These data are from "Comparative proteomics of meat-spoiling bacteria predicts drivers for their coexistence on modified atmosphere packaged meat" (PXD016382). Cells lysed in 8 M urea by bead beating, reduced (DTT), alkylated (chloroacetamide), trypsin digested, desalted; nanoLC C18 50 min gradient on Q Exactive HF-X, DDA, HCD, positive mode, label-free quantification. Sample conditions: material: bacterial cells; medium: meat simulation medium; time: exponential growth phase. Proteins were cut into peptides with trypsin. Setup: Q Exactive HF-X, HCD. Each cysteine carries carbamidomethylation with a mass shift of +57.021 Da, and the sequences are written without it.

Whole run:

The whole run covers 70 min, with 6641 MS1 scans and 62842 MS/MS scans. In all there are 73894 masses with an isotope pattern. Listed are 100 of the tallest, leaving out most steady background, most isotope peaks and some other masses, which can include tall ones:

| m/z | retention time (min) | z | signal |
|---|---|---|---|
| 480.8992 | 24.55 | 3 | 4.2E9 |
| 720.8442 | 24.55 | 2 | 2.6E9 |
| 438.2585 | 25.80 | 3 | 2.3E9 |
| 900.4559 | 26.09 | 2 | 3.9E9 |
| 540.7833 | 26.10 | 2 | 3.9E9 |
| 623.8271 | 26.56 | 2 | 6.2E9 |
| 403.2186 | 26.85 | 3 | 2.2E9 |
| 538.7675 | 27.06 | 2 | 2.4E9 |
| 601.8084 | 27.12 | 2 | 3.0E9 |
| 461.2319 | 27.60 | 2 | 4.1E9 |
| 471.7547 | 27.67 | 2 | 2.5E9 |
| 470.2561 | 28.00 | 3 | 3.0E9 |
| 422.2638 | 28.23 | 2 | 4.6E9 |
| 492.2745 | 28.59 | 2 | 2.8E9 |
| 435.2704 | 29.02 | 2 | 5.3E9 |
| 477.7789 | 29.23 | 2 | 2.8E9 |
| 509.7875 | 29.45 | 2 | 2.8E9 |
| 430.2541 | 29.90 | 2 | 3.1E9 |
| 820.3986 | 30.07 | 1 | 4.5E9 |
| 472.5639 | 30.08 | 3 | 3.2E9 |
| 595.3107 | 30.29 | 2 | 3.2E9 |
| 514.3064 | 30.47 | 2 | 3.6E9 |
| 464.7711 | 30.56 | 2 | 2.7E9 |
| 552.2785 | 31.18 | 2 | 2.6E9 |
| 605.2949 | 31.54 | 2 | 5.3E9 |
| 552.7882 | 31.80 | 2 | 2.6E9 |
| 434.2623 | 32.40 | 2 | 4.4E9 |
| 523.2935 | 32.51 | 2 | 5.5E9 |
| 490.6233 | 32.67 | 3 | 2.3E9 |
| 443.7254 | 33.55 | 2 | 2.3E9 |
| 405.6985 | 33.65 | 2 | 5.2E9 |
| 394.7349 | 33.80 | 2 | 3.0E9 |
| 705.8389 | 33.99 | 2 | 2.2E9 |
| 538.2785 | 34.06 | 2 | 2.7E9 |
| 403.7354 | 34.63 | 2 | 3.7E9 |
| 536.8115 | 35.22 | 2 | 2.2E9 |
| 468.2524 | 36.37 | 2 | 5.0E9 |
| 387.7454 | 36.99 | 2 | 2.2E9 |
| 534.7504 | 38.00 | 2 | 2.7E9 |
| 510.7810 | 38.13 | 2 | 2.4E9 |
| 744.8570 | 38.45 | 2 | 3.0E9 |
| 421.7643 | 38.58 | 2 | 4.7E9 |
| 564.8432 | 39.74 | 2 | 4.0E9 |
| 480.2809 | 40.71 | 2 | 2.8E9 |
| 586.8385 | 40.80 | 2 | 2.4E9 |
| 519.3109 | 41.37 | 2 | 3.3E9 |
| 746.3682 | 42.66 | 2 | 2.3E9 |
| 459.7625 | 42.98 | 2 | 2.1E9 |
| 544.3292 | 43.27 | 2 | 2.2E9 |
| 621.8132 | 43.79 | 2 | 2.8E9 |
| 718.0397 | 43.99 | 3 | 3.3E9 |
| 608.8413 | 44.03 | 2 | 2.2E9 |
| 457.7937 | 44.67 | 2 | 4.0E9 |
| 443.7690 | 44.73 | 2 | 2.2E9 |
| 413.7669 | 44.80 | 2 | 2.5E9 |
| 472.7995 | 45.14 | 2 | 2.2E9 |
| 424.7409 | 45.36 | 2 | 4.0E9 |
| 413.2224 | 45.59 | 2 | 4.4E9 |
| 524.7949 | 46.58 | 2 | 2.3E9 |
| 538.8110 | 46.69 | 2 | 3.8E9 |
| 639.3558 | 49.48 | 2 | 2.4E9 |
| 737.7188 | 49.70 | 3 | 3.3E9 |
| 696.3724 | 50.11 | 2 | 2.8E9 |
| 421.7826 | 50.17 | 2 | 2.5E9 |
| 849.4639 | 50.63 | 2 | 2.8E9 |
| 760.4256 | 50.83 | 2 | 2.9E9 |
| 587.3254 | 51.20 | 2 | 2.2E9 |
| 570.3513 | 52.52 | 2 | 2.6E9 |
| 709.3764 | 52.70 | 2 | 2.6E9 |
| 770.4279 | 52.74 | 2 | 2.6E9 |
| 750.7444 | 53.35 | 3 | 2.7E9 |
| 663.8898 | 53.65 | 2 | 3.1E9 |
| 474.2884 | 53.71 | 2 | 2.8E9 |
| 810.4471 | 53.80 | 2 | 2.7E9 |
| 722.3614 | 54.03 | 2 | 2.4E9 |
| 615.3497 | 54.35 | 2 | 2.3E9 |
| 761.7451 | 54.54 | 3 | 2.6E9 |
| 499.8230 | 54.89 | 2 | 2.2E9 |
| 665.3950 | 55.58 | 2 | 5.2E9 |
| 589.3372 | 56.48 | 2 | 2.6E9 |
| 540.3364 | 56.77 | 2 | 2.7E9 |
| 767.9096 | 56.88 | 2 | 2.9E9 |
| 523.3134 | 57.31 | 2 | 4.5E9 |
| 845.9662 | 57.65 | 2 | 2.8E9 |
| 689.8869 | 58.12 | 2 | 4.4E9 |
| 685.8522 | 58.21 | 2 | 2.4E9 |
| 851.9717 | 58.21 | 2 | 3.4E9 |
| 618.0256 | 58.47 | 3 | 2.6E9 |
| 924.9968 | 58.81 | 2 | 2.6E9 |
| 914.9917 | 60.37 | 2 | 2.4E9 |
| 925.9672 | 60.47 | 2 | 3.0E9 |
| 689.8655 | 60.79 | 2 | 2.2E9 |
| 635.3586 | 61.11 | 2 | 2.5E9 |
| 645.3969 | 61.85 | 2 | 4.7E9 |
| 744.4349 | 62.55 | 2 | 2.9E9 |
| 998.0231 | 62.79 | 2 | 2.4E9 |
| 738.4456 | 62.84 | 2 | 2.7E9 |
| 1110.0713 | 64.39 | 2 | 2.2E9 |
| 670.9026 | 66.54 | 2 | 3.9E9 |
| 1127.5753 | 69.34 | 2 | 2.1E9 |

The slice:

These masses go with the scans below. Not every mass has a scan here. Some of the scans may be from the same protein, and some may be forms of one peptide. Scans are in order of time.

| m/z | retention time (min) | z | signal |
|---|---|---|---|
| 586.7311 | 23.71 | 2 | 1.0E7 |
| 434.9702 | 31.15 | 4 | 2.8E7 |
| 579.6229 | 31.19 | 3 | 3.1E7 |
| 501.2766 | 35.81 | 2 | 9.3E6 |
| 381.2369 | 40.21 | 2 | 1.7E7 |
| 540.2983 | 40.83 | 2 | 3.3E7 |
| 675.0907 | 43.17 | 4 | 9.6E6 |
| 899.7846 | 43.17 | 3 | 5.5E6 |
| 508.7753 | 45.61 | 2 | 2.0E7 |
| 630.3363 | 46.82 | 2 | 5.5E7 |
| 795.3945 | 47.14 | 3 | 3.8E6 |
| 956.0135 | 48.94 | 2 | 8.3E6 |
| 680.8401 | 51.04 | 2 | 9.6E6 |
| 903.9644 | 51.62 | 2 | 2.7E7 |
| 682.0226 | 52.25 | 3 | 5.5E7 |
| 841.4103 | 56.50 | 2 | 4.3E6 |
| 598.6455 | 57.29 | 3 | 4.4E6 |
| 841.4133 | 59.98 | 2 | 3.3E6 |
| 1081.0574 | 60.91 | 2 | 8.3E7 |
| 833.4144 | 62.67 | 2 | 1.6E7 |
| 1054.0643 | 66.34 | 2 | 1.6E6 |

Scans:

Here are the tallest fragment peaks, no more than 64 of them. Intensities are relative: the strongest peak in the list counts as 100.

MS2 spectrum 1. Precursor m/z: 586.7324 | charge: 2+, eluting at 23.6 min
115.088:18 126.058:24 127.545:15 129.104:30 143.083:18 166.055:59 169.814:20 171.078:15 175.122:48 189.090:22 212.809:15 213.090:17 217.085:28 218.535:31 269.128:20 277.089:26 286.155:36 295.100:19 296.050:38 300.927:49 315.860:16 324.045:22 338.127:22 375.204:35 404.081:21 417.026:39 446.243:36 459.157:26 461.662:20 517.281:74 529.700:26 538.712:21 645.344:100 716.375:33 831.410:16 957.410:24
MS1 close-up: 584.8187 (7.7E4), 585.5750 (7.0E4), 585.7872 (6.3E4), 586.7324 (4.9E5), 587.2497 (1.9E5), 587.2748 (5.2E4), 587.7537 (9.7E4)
Rank 1: unidentified

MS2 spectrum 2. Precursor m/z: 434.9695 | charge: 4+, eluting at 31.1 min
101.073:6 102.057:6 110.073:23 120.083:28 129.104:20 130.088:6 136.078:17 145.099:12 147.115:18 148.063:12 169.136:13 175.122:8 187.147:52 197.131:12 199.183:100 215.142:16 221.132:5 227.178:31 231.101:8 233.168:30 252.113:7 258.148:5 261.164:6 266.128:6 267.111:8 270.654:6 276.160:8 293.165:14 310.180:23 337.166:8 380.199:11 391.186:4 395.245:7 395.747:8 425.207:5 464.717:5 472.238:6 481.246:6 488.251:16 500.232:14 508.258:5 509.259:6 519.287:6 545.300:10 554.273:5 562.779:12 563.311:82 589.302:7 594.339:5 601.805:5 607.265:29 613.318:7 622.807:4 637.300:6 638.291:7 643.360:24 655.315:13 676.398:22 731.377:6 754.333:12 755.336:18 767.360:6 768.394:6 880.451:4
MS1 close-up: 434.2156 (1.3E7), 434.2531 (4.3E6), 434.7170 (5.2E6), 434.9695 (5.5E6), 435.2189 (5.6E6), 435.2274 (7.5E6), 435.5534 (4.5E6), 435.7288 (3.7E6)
Rank 1: AGHAYIPVDSHTPSER - strong
From: D-alanine--D-alanyl carrier protein ligase (dltA, A0AAW9K4U0)
Annotation: 101.073 a2, 102.057 imm E, 110.073 imm H, 136.078 imm Y, 175.122 y1, 266.128 b3, 337.166 b4, 464.717 y8 2+, 472.238 a5, 488.251 y4, 500.232 b5, 562.779 y10 2+, 589.302 y5, 613.318 b6

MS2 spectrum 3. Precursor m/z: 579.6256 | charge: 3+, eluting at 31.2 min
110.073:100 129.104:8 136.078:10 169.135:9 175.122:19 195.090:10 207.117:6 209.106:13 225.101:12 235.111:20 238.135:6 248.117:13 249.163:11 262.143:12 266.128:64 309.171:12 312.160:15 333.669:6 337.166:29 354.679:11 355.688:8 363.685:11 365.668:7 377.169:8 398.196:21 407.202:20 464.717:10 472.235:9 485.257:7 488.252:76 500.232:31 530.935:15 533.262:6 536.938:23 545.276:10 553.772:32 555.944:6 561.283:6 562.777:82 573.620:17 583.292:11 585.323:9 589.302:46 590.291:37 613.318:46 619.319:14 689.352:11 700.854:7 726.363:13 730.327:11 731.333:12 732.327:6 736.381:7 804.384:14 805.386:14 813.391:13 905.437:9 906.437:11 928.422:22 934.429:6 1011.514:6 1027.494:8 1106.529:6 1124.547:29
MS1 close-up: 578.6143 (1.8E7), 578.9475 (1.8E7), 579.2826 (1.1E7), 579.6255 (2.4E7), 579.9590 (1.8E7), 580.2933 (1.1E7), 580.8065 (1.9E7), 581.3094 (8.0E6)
The same neutral mass as scan 2, at another charge and at about the same time. Shared peaks include scan 2's b4, b5, b6, y1, y4, y5, y8 2+ and y10 2+.
Rank 1: AGHAYIPVDSHTPSER - very strong
From: D-alanine--D-alanyl carrier protein ligase (dltA, A0AAW9K4U0)
Annotation: 110.073 imm H, 136.078 imm Y, 175.122 y1, 195.090 GH internal, 207.117 AY-CO internal, 209.106 HA internal, 225.101 SH internal, 235.111 AY internal, 238.135 a3, 248.117 b3-H2O, 266.128 b3, 309.171 a4, 312.160 PVD internal, 337.166 b4, 354.679 y6-H2O 2+, 355.688 b7 2+, 363.685 y6 2+, 398.196 y7-H2O 2+, 407.202 y7 2+, 464.717 y8 2+, 472.235 a5, 485.257 HAYI internal, 488.252 y4, 500.232 b5, 536.938 y14 3+, 553.772 y10-H2O 2+, 555.944 y15 3+, 562.777 y10 2+, 573.620 precursor-H2O 3+, 585.323 a6, 589.302 y5, 613.318 b6, 619.319 y11 2+, 700.854 y12 2+, 726.363 y6, 813.391 y7, 928.422 y8, 1027.494 y9, 1106.529 y10-H2O, 1124.547 y10
Probable second peptide in the scan: TTHTAAM(+15.99)VTDVGGVDDK, 3+, precursor 578.61. Ions: 262.143 y2, 377.169 y3, 533.262 y5, 583.292 b6, 689.352 y7, 730.327 b7, 804.384 y8, 905.437 y9

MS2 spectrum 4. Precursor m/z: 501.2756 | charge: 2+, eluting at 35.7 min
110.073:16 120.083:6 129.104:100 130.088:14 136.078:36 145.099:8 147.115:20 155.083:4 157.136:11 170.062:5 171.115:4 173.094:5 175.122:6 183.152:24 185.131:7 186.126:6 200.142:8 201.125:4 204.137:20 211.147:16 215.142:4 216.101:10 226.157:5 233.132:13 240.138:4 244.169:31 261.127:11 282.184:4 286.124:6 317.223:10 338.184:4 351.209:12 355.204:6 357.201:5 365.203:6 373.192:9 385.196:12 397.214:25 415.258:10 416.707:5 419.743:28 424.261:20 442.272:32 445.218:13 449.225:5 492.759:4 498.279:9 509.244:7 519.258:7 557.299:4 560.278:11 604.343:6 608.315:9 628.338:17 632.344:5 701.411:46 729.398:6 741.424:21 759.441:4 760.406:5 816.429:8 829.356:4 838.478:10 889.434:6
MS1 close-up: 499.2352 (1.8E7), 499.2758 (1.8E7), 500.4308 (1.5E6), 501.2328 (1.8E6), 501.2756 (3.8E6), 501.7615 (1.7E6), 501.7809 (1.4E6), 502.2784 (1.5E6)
Rank 1: YPLADPTPK - very strong
From: YueI family protein (RAK27_16205, A0AAW9K335)
Annotation: 129.104 y1-H2O, 130.088 y1-NH3, 136.078 imm Y, 147.115 y1, 226.157 y2-H2O, 233.132 a2, 244.169 y2, 261.127 b2, 282.184 PLA internal, 397.214 PLAD internal, 419.743 y8 2+, 424.261 y4-H2O, 442.272 y4, 492.759 precursor-NH3 2+, 557.299 y5, 560.278 b5, 628.338 y6, 741.424 y7, 838.478 y8

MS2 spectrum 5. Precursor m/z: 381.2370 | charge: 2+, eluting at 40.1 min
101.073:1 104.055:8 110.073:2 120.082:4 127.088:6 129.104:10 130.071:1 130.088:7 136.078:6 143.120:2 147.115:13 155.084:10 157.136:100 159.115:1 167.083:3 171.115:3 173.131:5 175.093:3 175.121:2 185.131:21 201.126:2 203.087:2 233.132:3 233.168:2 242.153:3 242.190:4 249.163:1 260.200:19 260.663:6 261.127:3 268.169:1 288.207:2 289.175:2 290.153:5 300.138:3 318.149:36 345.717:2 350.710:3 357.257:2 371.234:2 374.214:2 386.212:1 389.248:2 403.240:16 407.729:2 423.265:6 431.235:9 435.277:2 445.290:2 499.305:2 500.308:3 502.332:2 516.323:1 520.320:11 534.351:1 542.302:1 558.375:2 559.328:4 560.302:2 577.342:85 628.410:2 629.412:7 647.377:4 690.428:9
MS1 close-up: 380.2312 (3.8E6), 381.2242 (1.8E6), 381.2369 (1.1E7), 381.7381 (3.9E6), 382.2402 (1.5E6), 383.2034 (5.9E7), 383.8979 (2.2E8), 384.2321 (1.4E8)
Rank 1: ALGPYLK - very strong
From: YueI family protein (RAK27_16205, A0AAW9K335)
Annotation: 127.088 GP-CO internal, 129.104 y1-H2O, 130.088 y1-NH3, 136.078 imm Y, 143.120 LG-CO internal, 147.115 y1, 155.084 GP internal, 157.136 a2, 171.115 LG internal, 185.131 b2, 233.132 PY-CO internal, 242.153 b3, 242.190 y2-H2O, 260.200 y2, 260.663 y4 2+, 261.127 PY internal, 268.169 LGP internal, 289.175 y5 2+, 318.149 GPY internal, 345.717 y6 2+, 374.214 PYL internal, 423.265 y3, 431.235 LGPY internal, 520.320 y4, 577.342 y5, 690.428 y6

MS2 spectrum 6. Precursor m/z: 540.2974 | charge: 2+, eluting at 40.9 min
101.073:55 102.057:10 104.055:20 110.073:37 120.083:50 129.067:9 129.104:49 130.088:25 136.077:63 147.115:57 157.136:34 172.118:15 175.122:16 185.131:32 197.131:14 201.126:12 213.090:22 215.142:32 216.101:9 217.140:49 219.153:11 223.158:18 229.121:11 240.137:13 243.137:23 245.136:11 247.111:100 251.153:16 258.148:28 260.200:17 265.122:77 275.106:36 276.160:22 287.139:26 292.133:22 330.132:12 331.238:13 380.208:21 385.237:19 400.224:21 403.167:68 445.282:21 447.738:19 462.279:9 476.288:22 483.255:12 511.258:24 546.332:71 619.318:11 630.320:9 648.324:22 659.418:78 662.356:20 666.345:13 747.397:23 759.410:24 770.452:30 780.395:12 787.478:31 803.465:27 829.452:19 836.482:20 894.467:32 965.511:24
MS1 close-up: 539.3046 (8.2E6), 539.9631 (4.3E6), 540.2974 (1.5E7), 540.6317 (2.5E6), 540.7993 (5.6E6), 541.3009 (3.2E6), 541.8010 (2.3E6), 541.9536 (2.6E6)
Rank 1: EYQLTNAIK - very strong
From: D-alanine--D-alanyl carrier protein ligase (dltA, A0AAW9K4U0)
Annotation: 101.073 imm Q, 102.057 a1, 129.104 y1-H2O, 130.088 y1-NH3, 136.077 imm Y, 147.115 y1, 260.200 y2, 265.122 a2, 275.106 b2-H2O, 287.139 TNA internal, 331.238 y3, 385.237 y7-H2O 2+, 400.224 LTNA internal, 403.167 b3-H2O, 445.282 y4, 546.332 y5, 659.418 y6, 770.452 y7-NH3, 787.478 y7

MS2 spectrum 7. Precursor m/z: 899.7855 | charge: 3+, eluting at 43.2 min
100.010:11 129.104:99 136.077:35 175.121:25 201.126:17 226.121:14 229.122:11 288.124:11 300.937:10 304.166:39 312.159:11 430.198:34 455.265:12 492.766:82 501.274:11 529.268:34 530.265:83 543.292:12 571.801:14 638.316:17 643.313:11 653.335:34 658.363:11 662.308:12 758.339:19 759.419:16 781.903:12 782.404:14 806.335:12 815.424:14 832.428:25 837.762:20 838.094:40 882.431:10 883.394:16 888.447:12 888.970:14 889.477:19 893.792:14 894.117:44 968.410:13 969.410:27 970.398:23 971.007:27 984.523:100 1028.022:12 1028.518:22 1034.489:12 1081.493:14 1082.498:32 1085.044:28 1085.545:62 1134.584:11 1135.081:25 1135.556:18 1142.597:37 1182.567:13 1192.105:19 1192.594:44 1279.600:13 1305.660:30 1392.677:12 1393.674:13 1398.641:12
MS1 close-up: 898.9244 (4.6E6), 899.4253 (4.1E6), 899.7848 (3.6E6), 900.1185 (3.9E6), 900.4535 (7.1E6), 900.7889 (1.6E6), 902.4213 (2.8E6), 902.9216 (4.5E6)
Rank 1: GEKDVNDYLTSGIYGTPQTKPEER - very strong
From: YueI family protein (RAK27_16205, A0AAW9K335)
Annotation: 136.077 imm Y, 175.121 y1, 226.121 PQ internal, 304.166 y2, 430.198 b4, 455.265 PQTK internal, 492.766 y8 2+, 501.274 a5, 529.268 b5, 530.265 y4, 543.292 y9 2+, 571.801 y10 2+, 643.313 b6, 653.335 y11 2+, 658.363 y5, 758.339 b7, 759.419 y6, 781.903 y14 2+, 782.404 y14 2+ isotope, 832.428 y15 2+, 837.762 y22 3+, 838.094 y22 3+ isotope, 888.970 y16 2+, 889.477 y16 2+ isotope, 894.117 precursor-NH3 3+, 984.523 y8, 1028.022 y18 2+, 1028.518 y18 2+ isotope, 1034.489 b9, 1085.044 y19 2+, 1085.545 y19 2+ isotope, 1134.584 y20 2+, 1135.081 y20 2+ isotope, 1142.597 y10, 1192.105 y21 2+, 1279.600 b12, 1305.660 y11, 1392.677 b13, 1393.674 b13 isotope

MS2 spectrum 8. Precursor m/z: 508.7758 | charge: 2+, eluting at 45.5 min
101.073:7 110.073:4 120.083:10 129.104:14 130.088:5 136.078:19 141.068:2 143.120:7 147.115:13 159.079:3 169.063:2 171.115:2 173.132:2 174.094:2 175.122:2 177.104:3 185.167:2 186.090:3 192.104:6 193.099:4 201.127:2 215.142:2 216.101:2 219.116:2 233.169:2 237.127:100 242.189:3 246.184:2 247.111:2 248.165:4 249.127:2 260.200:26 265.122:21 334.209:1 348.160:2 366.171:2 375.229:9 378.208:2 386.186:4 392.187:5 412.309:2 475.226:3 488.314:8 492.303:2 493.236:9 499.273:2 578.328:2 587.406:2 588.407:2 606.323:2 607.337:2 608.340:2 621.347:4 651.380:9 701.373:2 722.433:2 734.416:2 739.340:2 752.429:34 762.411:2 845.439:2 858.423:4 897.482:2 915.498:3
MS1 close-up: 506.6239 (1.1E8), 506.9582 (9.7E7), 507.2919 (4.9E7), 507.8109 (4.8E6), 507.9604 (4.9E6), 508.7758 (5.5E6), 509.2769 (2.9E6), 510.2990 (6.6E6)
Rank 1: TYTYLDLK - very strong
From: D-alanine--D-alanyl carrier protein ligase (dltA, A0AAW9K4U0)
Annotation: 129.104 y1-H2O, 130.088 y1-NH3, 136.078 imm Y, 147.115 y1, 237.127 a2, 242.189 y2-H2O, 247.111 b2-H2O, 260.200 y2, 265.122 b2, 348.160 b3-H2O, 366.171 b3, 375.229 y3, 378.208 TYL internal, 392.187 YLD internal, 488.314 y4, 493.236 TYLD internal, 651.380 y5, 734.416 y6-H2O, 739.340 b6-H2O, 752.429 y6, 897.482 y7-H2O, 915.498 y7

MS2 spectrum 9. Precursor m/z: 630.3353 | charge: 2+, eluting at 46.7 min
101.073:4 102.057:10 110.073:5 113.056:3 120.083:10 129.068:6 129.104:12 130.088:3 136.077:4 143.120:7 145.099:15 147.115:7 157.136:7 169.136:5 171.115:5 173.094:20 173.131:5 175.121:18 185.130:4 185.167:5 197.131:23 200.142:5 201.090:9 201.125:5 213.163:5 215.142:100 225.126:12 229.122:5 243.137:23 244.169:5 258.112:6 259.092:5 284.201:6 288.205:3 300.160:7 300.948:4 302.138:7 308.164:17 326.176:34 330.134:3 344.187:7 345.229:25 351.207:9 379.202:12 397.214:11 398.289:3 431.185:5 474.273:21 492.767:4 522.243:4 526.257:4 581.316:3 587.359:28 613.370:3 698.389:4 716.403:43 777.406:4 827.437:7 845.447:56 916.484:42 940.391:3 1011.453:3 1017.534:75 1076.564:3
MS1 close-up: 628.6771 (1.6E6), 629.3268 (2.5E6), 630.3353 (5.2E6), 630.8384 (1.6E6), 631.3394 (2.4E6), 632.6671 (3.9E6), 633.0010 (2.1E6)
Rank 1: EITAEELEGIR - very strong
From: D-alanine--D-alanyl carrier protein ligase (dltA, A0AAW9K4U0)
Annotation: 102.057 a1, 143.120 GI-CO internal, 145.099 TA-CO internal, 171.115 GI internal, 173.094 TA internal, 175.121 y1, 201.090 AE internal, 215.142 a2, 225.126 b2-H2O, 243.137 b2, 288.205 y2, 300.160 LEG internal, 302.138 TAE internal, 326.176 b3-H2O, 330.134 AEE internal, 344.187 b3, 345.229 y3, 397.214 b4-H2O, 431.185 TAEE internal, 474.273 y4, 526.257 b5-H2O, 587.359 y5, 698.389 y6-H2O, 716.403 y6, 827.437 y7-H2O, 845.447 y7, 916.484 y8, 1017.534 y9

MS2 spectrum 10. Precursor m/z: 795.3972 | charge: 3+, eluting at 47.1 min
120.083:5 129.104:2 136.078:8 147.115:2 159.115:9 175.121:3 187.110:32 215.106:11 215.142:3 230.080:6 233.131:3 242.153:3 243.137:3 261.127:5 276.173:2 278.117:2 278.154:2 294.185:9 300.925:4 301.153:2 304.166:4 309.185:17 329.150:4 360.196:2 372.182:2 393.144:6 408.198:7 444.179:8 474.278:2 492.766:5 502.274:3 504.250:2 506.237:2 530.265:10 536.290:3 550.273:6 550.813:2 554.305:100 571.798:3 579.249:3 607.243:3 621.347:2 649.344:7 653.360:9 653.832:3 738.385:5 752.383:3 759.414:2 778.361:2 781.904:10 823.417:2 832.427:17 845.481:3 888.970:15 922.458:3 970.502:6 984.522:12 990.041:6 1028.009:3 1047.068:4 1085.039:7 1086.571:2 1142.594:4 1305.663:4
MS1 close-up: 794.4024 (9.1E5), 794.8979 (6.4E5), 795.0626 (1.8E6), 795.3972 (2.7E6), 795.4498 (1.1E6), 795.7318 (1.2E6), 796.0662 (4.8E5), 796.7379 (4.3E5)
Rank 1: DVNDYLTSGIYGTPQTKPEER as its M+1 isotope - very strong
From: YueI family protein (RAK27_16205, A0AAW9K335)
Annotation: 136.078 imm Y, 175.121 y1, 187.110 a2, 215.106 b2, 215.142 LT internal, 230.080 ND internal, 301.153 a3, 304.166 y2, 329.150 b3, 393.144 NDY internal, 444.179 b4, 492.766 y8 2+, 530.265 y4, 571.798 y10 2+, 579.249 a5, 607.243 b5, 738.385 y13 2+, 759.414 y6, 781.904 y14 2+, 823.417 y15-H2O 2+, 832.427 y15 2+, 888.970 y16 2+, 970.502 y17 2+, 984.522 y8, 1028.009 y18 2+, 1085.039 y19 2+, 1142.594 y10, 1305.663 y11

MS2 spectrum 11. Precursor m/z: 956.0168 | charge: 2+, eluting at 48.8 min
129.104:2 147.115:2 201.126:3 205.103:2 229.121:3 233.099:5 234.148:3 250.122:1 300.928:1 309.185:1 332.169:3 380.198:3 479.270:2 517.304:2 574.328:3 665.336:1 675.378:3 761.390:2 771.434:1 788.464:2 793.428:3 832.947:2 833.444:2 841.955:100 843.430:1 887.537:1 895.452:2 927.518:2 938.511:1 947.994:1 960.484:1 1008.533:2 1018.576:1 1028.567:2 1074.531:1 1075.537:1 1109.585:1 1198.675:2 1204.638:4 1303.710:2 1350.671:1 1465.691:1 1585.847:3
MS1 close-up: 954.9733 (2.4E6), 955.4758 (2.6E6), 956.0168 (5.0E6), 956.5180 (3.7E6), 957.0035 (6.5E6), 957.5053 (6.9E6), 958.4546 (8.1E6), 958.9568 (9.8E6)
Rank 1: EVPPGQVGEMVITGPSVSK - strong
From: D-alanine--D-alanyl carrier protein ligase (dltA, A0AAW9K4U0)
Annotation: 129.104 y1-H2O, 147.115 y1, 201.126 a2, 229.121 b2, 234.148 y2, 380.198 PPGQ internal, 479.270 PPGQV internal, 517.304 y5, 574.328 y6, 675.378 y7, 771.434 y8-NH3, 788.464 y8, 793.428 y16 2+, 832.947 y17-H2O 2+, 833.444 y17-NH3 2+, 841.955 y17 2+, 887.537 y9, 1018.576 y10, 1204.638 y12, 1303.710 y13, 1585.847 y16
Probable second peptide in the scan: TMVLDFQNAQGDQSNLK, 2+, precursor 954.97. Ions: 233.099 b2, 332.169 b3, 761.390 y7, 960.484 y9, 1074.531 y10

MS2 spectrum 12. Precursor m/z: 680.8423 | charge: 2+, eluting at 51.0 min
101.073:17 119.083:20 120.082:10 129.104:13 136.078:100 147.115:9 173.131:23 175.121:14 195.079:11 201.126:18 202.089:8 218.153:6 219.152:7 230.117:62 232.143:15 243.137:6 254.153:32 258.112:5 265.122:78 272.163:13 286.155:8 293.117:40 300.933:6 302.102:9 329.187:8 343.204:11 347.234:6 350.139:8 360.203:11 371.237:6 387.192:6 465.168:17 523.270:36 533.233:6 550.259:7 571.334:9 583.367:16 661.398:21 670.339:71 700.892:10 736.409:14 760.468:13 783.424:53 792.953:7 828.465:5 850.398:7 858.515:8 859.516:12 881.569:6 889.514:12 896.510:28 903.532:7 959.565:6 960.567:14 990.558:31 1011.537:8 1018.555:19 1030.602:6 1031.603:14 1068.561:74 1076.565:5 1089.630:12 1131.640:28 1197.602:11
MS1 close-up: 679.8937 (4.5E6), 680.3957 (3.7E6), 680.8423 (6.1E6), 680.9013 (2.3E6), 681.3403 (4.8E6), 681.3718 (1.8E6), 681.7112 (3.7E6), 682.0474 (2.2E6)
Rank 1: YEGDLLFYQGR - very strong
From: D-alanine--D-alanyl carrier protein ligase (dltA, A0AAW9K4U0)
Annotation: 101.073 imm Q, 120.082 imm F, 136.078 imm Y, 175.121 y1, 232.143 y2, 265.122 a2, 293.117 b2, 302.102 EGD internal, 350.139 b3, 360.203 y3, 465.168 b4, 523.270 y4, 670.339 y5, 783.424 y6, 896.510 y7, 1011.537 y8, 1068.561 y9, 1197.602 y10
Probable second peptide in the scan: SLQATGLEVTAIR, 2+, precursor 679.90. Ions: 201.126 b2, 329.187 b3, 858.515 y8, 959.565 y9, 1030.602 y10

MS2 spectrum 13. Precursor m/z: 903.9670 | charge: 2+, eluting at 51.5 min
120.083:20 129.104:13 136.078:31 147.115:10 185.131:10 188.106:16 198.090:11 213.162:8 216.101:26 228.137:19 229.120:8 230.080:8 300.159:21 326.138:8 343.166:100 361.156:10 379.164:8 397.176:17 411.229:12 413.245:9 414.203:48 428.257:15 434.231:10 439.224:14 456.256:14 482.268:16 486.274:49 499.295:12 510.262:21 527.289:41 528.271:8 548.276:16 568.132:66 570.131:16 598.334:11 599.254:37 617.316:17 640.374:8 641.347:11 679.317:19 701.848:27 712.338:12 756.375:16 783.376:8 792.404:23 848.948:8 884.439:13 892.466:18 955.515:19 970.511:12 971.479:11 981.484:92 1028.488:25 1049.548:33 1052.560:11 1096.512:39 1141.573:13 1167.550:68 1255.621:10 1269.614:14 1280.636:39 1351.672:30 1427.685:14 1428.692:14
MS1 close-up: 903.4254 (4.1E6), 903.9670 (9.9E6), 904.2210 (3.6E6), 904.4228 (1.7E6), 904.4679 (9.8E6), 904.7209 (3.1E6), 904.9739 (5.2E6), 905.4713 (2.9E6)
Rank 1: LNDLAIADPTAICYEK - very strong
From: D-alanine--D-alanyl carrier protein ligase (dltA, A0AAW9K4U0)
Annotation: 129.104 y1-H2O, 136.078 imm Y, 147.115 y1, 185.131 LA internal, 228.137 b2, 229.120 DL internal, 230.080 ND internal, 300.159 DLA internal, 326.138 b3-NH3, 343.166 b3, 413.245 DLAI internal, 414.203 NDLA internal, 428.257 a4, 439.224 y3, 456.256 b4, 499.295 a5, 510.262 b5-NH3, 527.289 b5, 599.254 y4, 640.374 b6, 712.338 y5, 783.376 y6, 981.484 y8, 1096.512 y9, 1167.550 y10, 1280.636 y11, 1351.672 y12

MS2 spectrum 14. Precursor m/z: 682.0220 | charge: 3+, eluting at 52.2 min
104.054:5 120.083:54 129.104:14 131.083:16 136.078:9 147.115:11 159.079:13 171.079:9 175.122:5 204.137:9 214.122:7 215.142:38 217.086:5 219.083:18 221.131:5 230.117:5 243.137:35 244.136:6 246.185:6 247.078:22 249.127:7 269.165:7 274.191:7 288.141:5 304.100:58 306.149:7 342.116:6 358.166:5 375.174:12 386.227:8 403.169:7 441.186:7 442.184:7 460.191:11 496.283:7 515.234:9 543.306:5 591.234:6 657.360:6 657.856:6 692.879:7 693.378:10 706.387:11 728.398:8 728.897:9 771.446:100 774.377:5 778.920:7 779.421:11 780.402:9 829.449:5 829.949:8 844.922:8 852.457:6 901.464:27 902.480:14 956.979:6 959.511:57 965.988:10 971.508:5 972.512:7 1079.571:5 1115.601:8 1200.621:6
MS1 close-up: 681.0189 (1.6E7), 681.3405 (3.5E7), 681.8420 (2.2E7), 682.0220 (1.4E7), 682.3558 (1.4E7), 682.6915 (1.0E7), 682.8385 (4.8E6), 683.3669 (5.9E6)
Rank 1: IELEDIDHNIEQVSYVK - very strong
From: D-alanine--D-alanyl carrier protein ligase (dltA, A0AAW9K4U0)
Annotation: 129.104 y1-H2O, 136.078 imm Y, 147.115 y1, 215.142 a2, 243.137 b2, 246.185 y2, 358.166 LED internal, 496.283 y4, 706.387 y6-NH3, 780.402 y13 2+, 844.922 y14 2+, 852.457 y7, 901.464 y15 2+, 956.979 y16-H2O 2+, 965.988 y16 2+

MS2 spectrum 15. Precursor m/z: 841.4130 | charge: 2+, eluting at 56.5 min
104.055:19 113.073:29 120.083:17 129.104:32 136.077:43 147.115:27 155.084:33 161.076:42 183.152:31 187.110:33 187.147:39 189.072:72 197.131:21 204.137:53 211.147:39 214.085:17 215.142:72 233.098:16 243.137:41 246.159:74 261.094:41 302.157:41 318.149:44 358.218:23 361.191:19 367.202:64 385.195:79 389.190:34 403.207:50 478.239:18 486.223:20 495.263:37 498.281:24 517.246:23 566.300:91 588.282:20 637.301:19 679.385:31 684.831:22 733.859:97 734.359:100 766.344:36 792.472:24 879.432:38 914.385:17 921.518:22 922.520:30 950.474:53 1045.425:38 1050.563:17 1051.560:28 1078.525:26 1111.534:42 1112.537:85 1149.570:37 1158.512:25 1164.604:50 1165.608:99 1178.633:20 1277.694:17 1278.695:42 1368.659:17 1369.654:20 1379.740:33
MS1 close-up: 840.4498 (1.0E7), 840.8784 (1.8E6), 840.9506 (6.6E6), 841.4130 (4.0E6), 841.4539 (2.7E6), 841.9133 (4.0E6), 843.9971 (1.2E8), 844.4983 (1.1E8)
Rank 1: ELAPLIMDYM(+15.99)MPNK - weak; or ELAPLIMDYMM(+15.99)PNK - weak; or DVPGYAQAIEEFDAR as its M+1 isotope - very weak
From: D-alanine--D-alanyl carrier protein ligase (dltA, A0AAW9K4U0)
Annotation (best match): 104.055 imm M, 129.104 y1-H2O, 136.077 imm Y, 147.115 y1, 215.142 a2, 243.137 b2, 358.218 y3, 684.831 y11 2+, 914.385 y7, 1045.425 y8, 1158.512 y9, 1368.659 y11, 1369.654 y11 isotope
Probable second peptide in the scan: GMLTINEELIAQYGK, 2+, precursor 840.45. Ions: 189.072 b2, 204.137 y2, 302.157 b3, 367.202 y3, 403.207 b4, 495.263 y4, 566.300 y5, 679.385 y6, 792.472 y7, 921.518 y8, 1050.563 y9, 1164.604 y10, 1277.694 y11

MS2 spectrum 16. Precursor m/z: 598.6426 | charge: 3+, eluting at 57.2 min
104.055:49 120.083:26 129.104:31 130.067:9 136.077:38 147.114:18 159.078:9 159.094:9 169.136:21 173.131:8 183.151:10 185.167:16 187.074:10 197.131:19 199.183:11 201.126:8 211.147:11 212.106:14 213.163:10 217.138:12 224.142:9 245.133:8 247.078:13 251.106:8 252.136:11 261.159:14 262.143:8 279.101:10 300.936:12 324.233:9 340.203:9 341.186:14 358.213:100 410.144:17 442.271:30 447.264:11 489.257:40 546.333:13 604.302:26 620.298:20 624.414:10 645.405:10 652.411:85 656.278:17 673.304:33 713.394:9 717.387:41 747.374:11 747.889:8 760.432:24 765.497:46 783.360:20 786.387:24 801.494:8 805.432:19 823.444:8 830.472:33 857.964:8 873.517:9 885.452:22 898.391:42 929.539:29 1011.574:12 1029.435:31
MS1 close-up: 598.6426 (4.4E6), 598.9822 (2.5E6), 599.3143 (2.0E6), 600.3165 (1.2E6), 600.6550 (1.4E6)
Rank 1: KELAPLIMDYMMPNK - strong
From: D-alanine--D-alanyl carrier protein ligase (dltA, A0AAW9K4U0)
Annotation: 104.055 imm M, 129.104 y1-H2O, 136.077 imm Y, 147.114 y1, 183.151 PL-CO internal, 211.147 PL internal, 212.106 PN internal, 245.133 y4 2+, 247.078 MD internal, 251.106 DY-CO internal, 261.159 y2, 279.101 DY internal, 324.233 PLI internal, 340.203 y3-H2O, 341.186 y3-NH3, 358.213 y3, 410.144 MDY internal, 442.271 b4, 489.257 y4, 620.298 y5, 624.414 a6, 652.411 b6, 765.497 b7, 783.360 y6, 898.391 y7, 1011.574 b9, 1029.435 y8

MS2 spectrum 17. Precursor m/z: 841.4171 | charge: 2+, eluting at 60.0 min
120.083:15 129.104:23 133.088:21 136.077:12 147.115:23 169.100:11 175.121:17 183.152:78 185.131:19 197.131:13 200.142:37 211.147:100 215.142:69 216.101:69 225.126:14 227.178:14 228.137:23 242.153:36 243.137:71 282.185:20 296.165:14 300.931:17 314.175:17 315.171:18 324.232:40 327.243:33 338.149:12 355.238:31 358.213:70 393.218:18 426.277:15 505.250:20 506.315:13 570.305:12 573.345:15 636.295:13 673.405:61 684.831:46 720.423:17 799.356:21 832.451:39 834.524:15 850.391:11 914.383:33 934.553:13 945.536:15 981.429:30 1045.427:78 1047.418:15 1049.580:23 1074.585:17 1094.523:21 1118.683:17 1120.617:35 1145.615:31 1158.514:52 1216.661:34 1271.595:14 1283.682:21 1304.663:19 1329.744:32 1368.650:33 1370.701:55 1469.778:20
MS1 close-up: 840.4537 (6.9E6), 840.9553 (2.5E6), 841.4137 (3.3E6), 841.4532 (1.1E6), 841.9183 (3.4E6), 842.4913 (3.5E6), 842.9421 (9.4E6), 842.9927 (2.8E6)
Rank 1: ELAPLIMDYMM(+15.99)PNK - strong
From: D-alanine--D-alanyl carrier protein ligase (dltA, A0AAW9K4U0)
Annotation: 129.104 y1-H2O, 136.077 imm Y, 147.115 y1, 215.142 a2, 225.126 b2-H2O, 243.137 b2, 282.185 LAP internal, 296.165 b3-H2O, 314.175 b3, 324.232 PLI internal, 358.213 y3, 393.218 b4-H2O, 505.250 y4, 570.305 PLIMD internal, 636.295 y5, 684.831 y11 2+, 799.356 y6, 850.391 y7-CH4SO, 914.383 y7, 981.429 y8-CH4SO, 1045.427 y8, 1158.514 y9, 1271.595 y10, 1368.650 y11

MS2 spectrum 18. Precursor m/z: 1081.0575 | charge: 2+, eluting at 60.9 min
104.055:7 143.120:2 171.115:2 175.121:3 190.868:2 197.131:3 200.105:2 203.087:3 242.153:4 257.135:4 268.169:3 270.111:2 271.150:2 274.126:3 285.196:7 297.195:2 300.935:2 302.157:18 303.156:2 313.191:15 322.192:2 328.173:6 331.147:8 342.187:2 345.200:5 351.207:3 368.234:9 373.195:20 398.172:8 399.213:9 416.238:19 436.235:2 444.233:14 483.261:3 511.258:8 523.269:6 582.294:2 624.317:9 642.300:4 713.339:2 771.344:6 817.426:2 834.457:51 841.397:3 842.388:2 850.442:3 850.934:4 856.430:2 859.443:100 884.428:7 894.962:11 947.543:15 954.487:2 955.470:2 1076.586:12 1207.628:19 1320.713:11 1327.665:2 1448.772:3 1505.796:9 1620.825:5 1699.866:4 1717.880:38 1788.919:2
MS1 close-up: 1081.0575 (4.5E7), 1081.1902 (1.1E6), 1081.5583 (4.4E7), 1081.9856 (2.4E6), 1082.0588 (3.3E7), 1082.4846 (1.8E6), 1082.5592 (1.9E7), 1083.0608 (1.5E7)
Rank 1: no confident match

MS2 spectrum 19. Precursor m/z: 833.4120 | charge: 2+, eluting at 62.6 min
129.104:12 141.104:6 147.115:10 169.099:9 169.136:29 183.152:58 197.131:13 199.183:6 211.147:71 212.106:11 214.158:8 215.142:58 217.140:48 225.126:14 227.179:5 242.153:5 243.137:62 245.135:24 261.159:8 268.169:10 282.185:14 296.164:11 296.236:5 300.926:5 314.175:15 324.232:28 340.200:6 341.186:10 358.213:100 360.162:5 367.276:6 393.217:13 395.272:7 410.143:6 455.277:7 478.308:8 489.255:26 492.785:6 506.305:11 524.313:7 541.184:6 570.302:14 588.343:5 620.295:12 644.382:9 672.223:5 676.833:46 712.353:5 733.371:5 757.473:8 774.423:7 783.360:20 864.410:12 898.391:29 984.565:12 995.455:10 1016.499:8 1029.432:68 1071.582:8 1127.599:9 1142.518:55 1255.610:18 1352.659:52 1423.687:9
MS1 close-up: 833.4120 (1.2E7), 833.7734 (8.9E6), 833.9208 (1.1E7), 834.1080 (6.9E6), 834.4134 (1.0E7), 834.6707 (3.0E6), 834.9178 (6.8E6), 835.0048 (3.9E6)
Relative to scan 17, the neutral mass is about 16.01 Da lighter. Shared peaks include scan 17's b2, b3, y1 and y3. Shifted by that mass: that scan's y5 to 620.295, y6 to 783.360, y7 to 898.391, y8 to 1029.432, y9 to 1142.518.
Rank 1: ELAPLIMDYMMPNK - strong
From: D-alanine--D-alanyl carrier protein ligase (dltA, A0AAW9K4U0)
Annotation: 129.104 y1-H2O, 141.104 AP-CO internal, 147.115 y1, 169.099 AP internal, 183.152 PL-CO internal, 199.183 LI-CO internal, 211.147 PL internal, 212.106 PN internal, 215.142 a2, 217.140 IM-CO internal, 225.126 b2-H2O, 227.179 LI internal, 243.137 b2, 245.135 IM internal, 261.159 y2, 282.185 LAP internal, 296.164 b3-H2O, 314.175 b3, 324.232 PLI internal, 340.200 y3-H2O, 341.186 y3-NH3, 358.213 y3, 360.162 IMD internal, 393.217 b4-H2O, 395.272 LAPL internal, 410.143 MDY internal, 455.277 PLIM internal, 489.255 y4, 506.305 b5-H2O, 524.313 b5, 541.184 MDYM internal, 570.302 PLIMD internal, 620.295 y5, 676.833 y11 2+, 712.353 y12 2+, 733.371 PLIMDY internal, 783.360 y6, 898.391 y7, 1029.432 y8, 1142.518 y9, 1255.610 y10, 1352.659 y11, 1423.687 y12

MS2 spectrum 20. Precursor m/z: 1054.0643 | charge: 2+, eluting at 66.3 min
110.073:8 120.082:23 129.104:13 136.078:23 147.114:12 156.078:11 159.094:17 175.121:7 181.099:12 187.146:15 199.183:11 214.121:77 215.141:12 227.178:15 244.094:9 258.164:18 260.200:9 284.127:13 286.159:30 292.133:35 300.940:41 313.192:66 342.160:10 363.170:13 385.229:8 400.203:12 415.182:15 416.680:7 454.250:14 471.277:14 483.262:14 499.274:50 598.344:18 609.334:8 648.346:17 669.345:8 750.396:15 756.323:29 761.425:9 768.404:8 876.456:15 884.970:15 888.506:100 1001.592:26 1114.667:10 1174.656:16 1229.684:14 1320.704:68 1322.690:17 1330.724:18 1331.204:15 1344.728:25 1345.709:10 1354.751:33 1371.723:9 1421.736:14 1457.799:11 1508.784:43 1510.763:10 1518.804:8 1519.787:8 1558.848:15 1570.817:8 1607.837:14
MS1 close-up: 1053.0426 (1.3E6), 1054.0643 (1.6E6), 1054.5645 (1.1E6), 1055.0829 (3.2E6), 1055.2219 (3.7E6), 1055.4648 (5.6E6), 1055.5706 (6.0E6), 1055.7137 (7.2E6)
Rank 1: VNVWVSTPSFIDICLLDK as its M+1 isotope - very strong
From: D-alanine--D-alanyl carrier protein ligase (dltA, A0AAW9K4U0)
Annotation: 120.082 imm F, 129.104 y1-H2O, 147.114 y1, 159.094 imm W, 214.121 b2, 313.192 b3, 385.229 VWV internal, 400.203 NVW internal, 471.277 a4, 499.274 b4, 598.344 b5, 648.346 y5, 761.425 y6, 768.404 b7-H2O, 876.456 y7, 1320.704 y11, 1345.709 b12, 1421.736 y12, 1508.784 y13, 1607.837 y14

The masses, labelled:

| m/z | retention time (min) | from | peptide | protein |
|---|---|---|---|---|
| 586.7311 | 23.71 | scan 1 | unlabelled | - |
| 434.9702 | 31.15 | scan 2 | AGHAYIPVDSHTPSER | dltA |
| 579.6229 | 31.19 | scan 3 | AGHAYIPVDSHTPSER | dltA |
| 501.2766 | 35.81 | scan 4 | YPLADPTPK | YueI family protein (A0AAW9K335) |
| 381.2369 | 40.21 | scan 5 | ALGPYLK | YueI family protein (A0AAW9K335) |
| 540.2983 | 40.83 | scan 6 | EYQLTNAIK | dltA |
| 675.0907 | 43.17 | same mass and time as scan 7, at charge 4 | GEKDVNDYLTSGIYGTPQTKPEER | YueI family protein (A0AAW9K335) |
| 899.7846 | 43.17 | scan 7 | GEKDVNDYLTSGIYGTPQTKPEER | YueI family protein (A0AAW9K335) |
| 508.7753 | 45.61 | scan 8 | TYTYLDLK | dltA |
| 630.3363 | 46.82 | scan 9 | EITAEELEGIR | dltA |
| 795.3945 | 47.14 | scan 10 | DVNDYLTSGIYGTPQTKPEER as its M+1 isotope | YueI family protein (A0AAW9K335) |
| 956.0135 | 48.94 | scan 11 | EVPPGQVGEMVITGPSVSK | dltA |
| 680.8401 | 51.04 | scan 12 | YEGDLLFYQGR | dltA |
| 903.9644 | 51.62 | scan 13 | LNDLAIADPTAICYEK | dltA |
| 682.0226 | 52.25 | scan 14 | IELEDIDHNIEQVSYVK | dltA |
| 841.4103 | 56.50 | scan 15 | ELAPLIMDYM(+15.99)MPNK (modification uncertain) | dltA |
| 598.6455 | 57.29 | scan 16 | KELAPLIMDYMMPNK | dltA |
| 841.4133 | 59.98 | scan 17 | ELAPLIMDYMM(+15.99)PNK | dltA |
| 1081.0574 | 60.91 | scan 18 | unlabelled | - |
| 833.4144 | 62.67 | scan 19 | ELAPLIMDYMMPNK | dltA |
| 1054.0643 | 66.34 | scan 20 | VNVWVSTPSFIDICLLDK as its M+1 isotope | dltA |

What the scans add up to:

- Scans 2, 3, 6, 8, 9, 11, 12, 13, 14, 15, 16, 17, 19 and 20: 11 peptides of D-alanine--D-alanyl carrier protein ligase (dltA, A0AAW9K4U0). These scans cover residues 9-24, 28-35, 76-91, 120-130, 239-256, 342-360, 390-400, 412-428 and 458-481 of its 507 residues.
- Scans 4, 5, 7 and 10: 4 peptides of YueI family protein (RAK27_16205, A0AAW9K335). These scans cover residues 2-25, 76-82 and 125-133 of its 151 residues.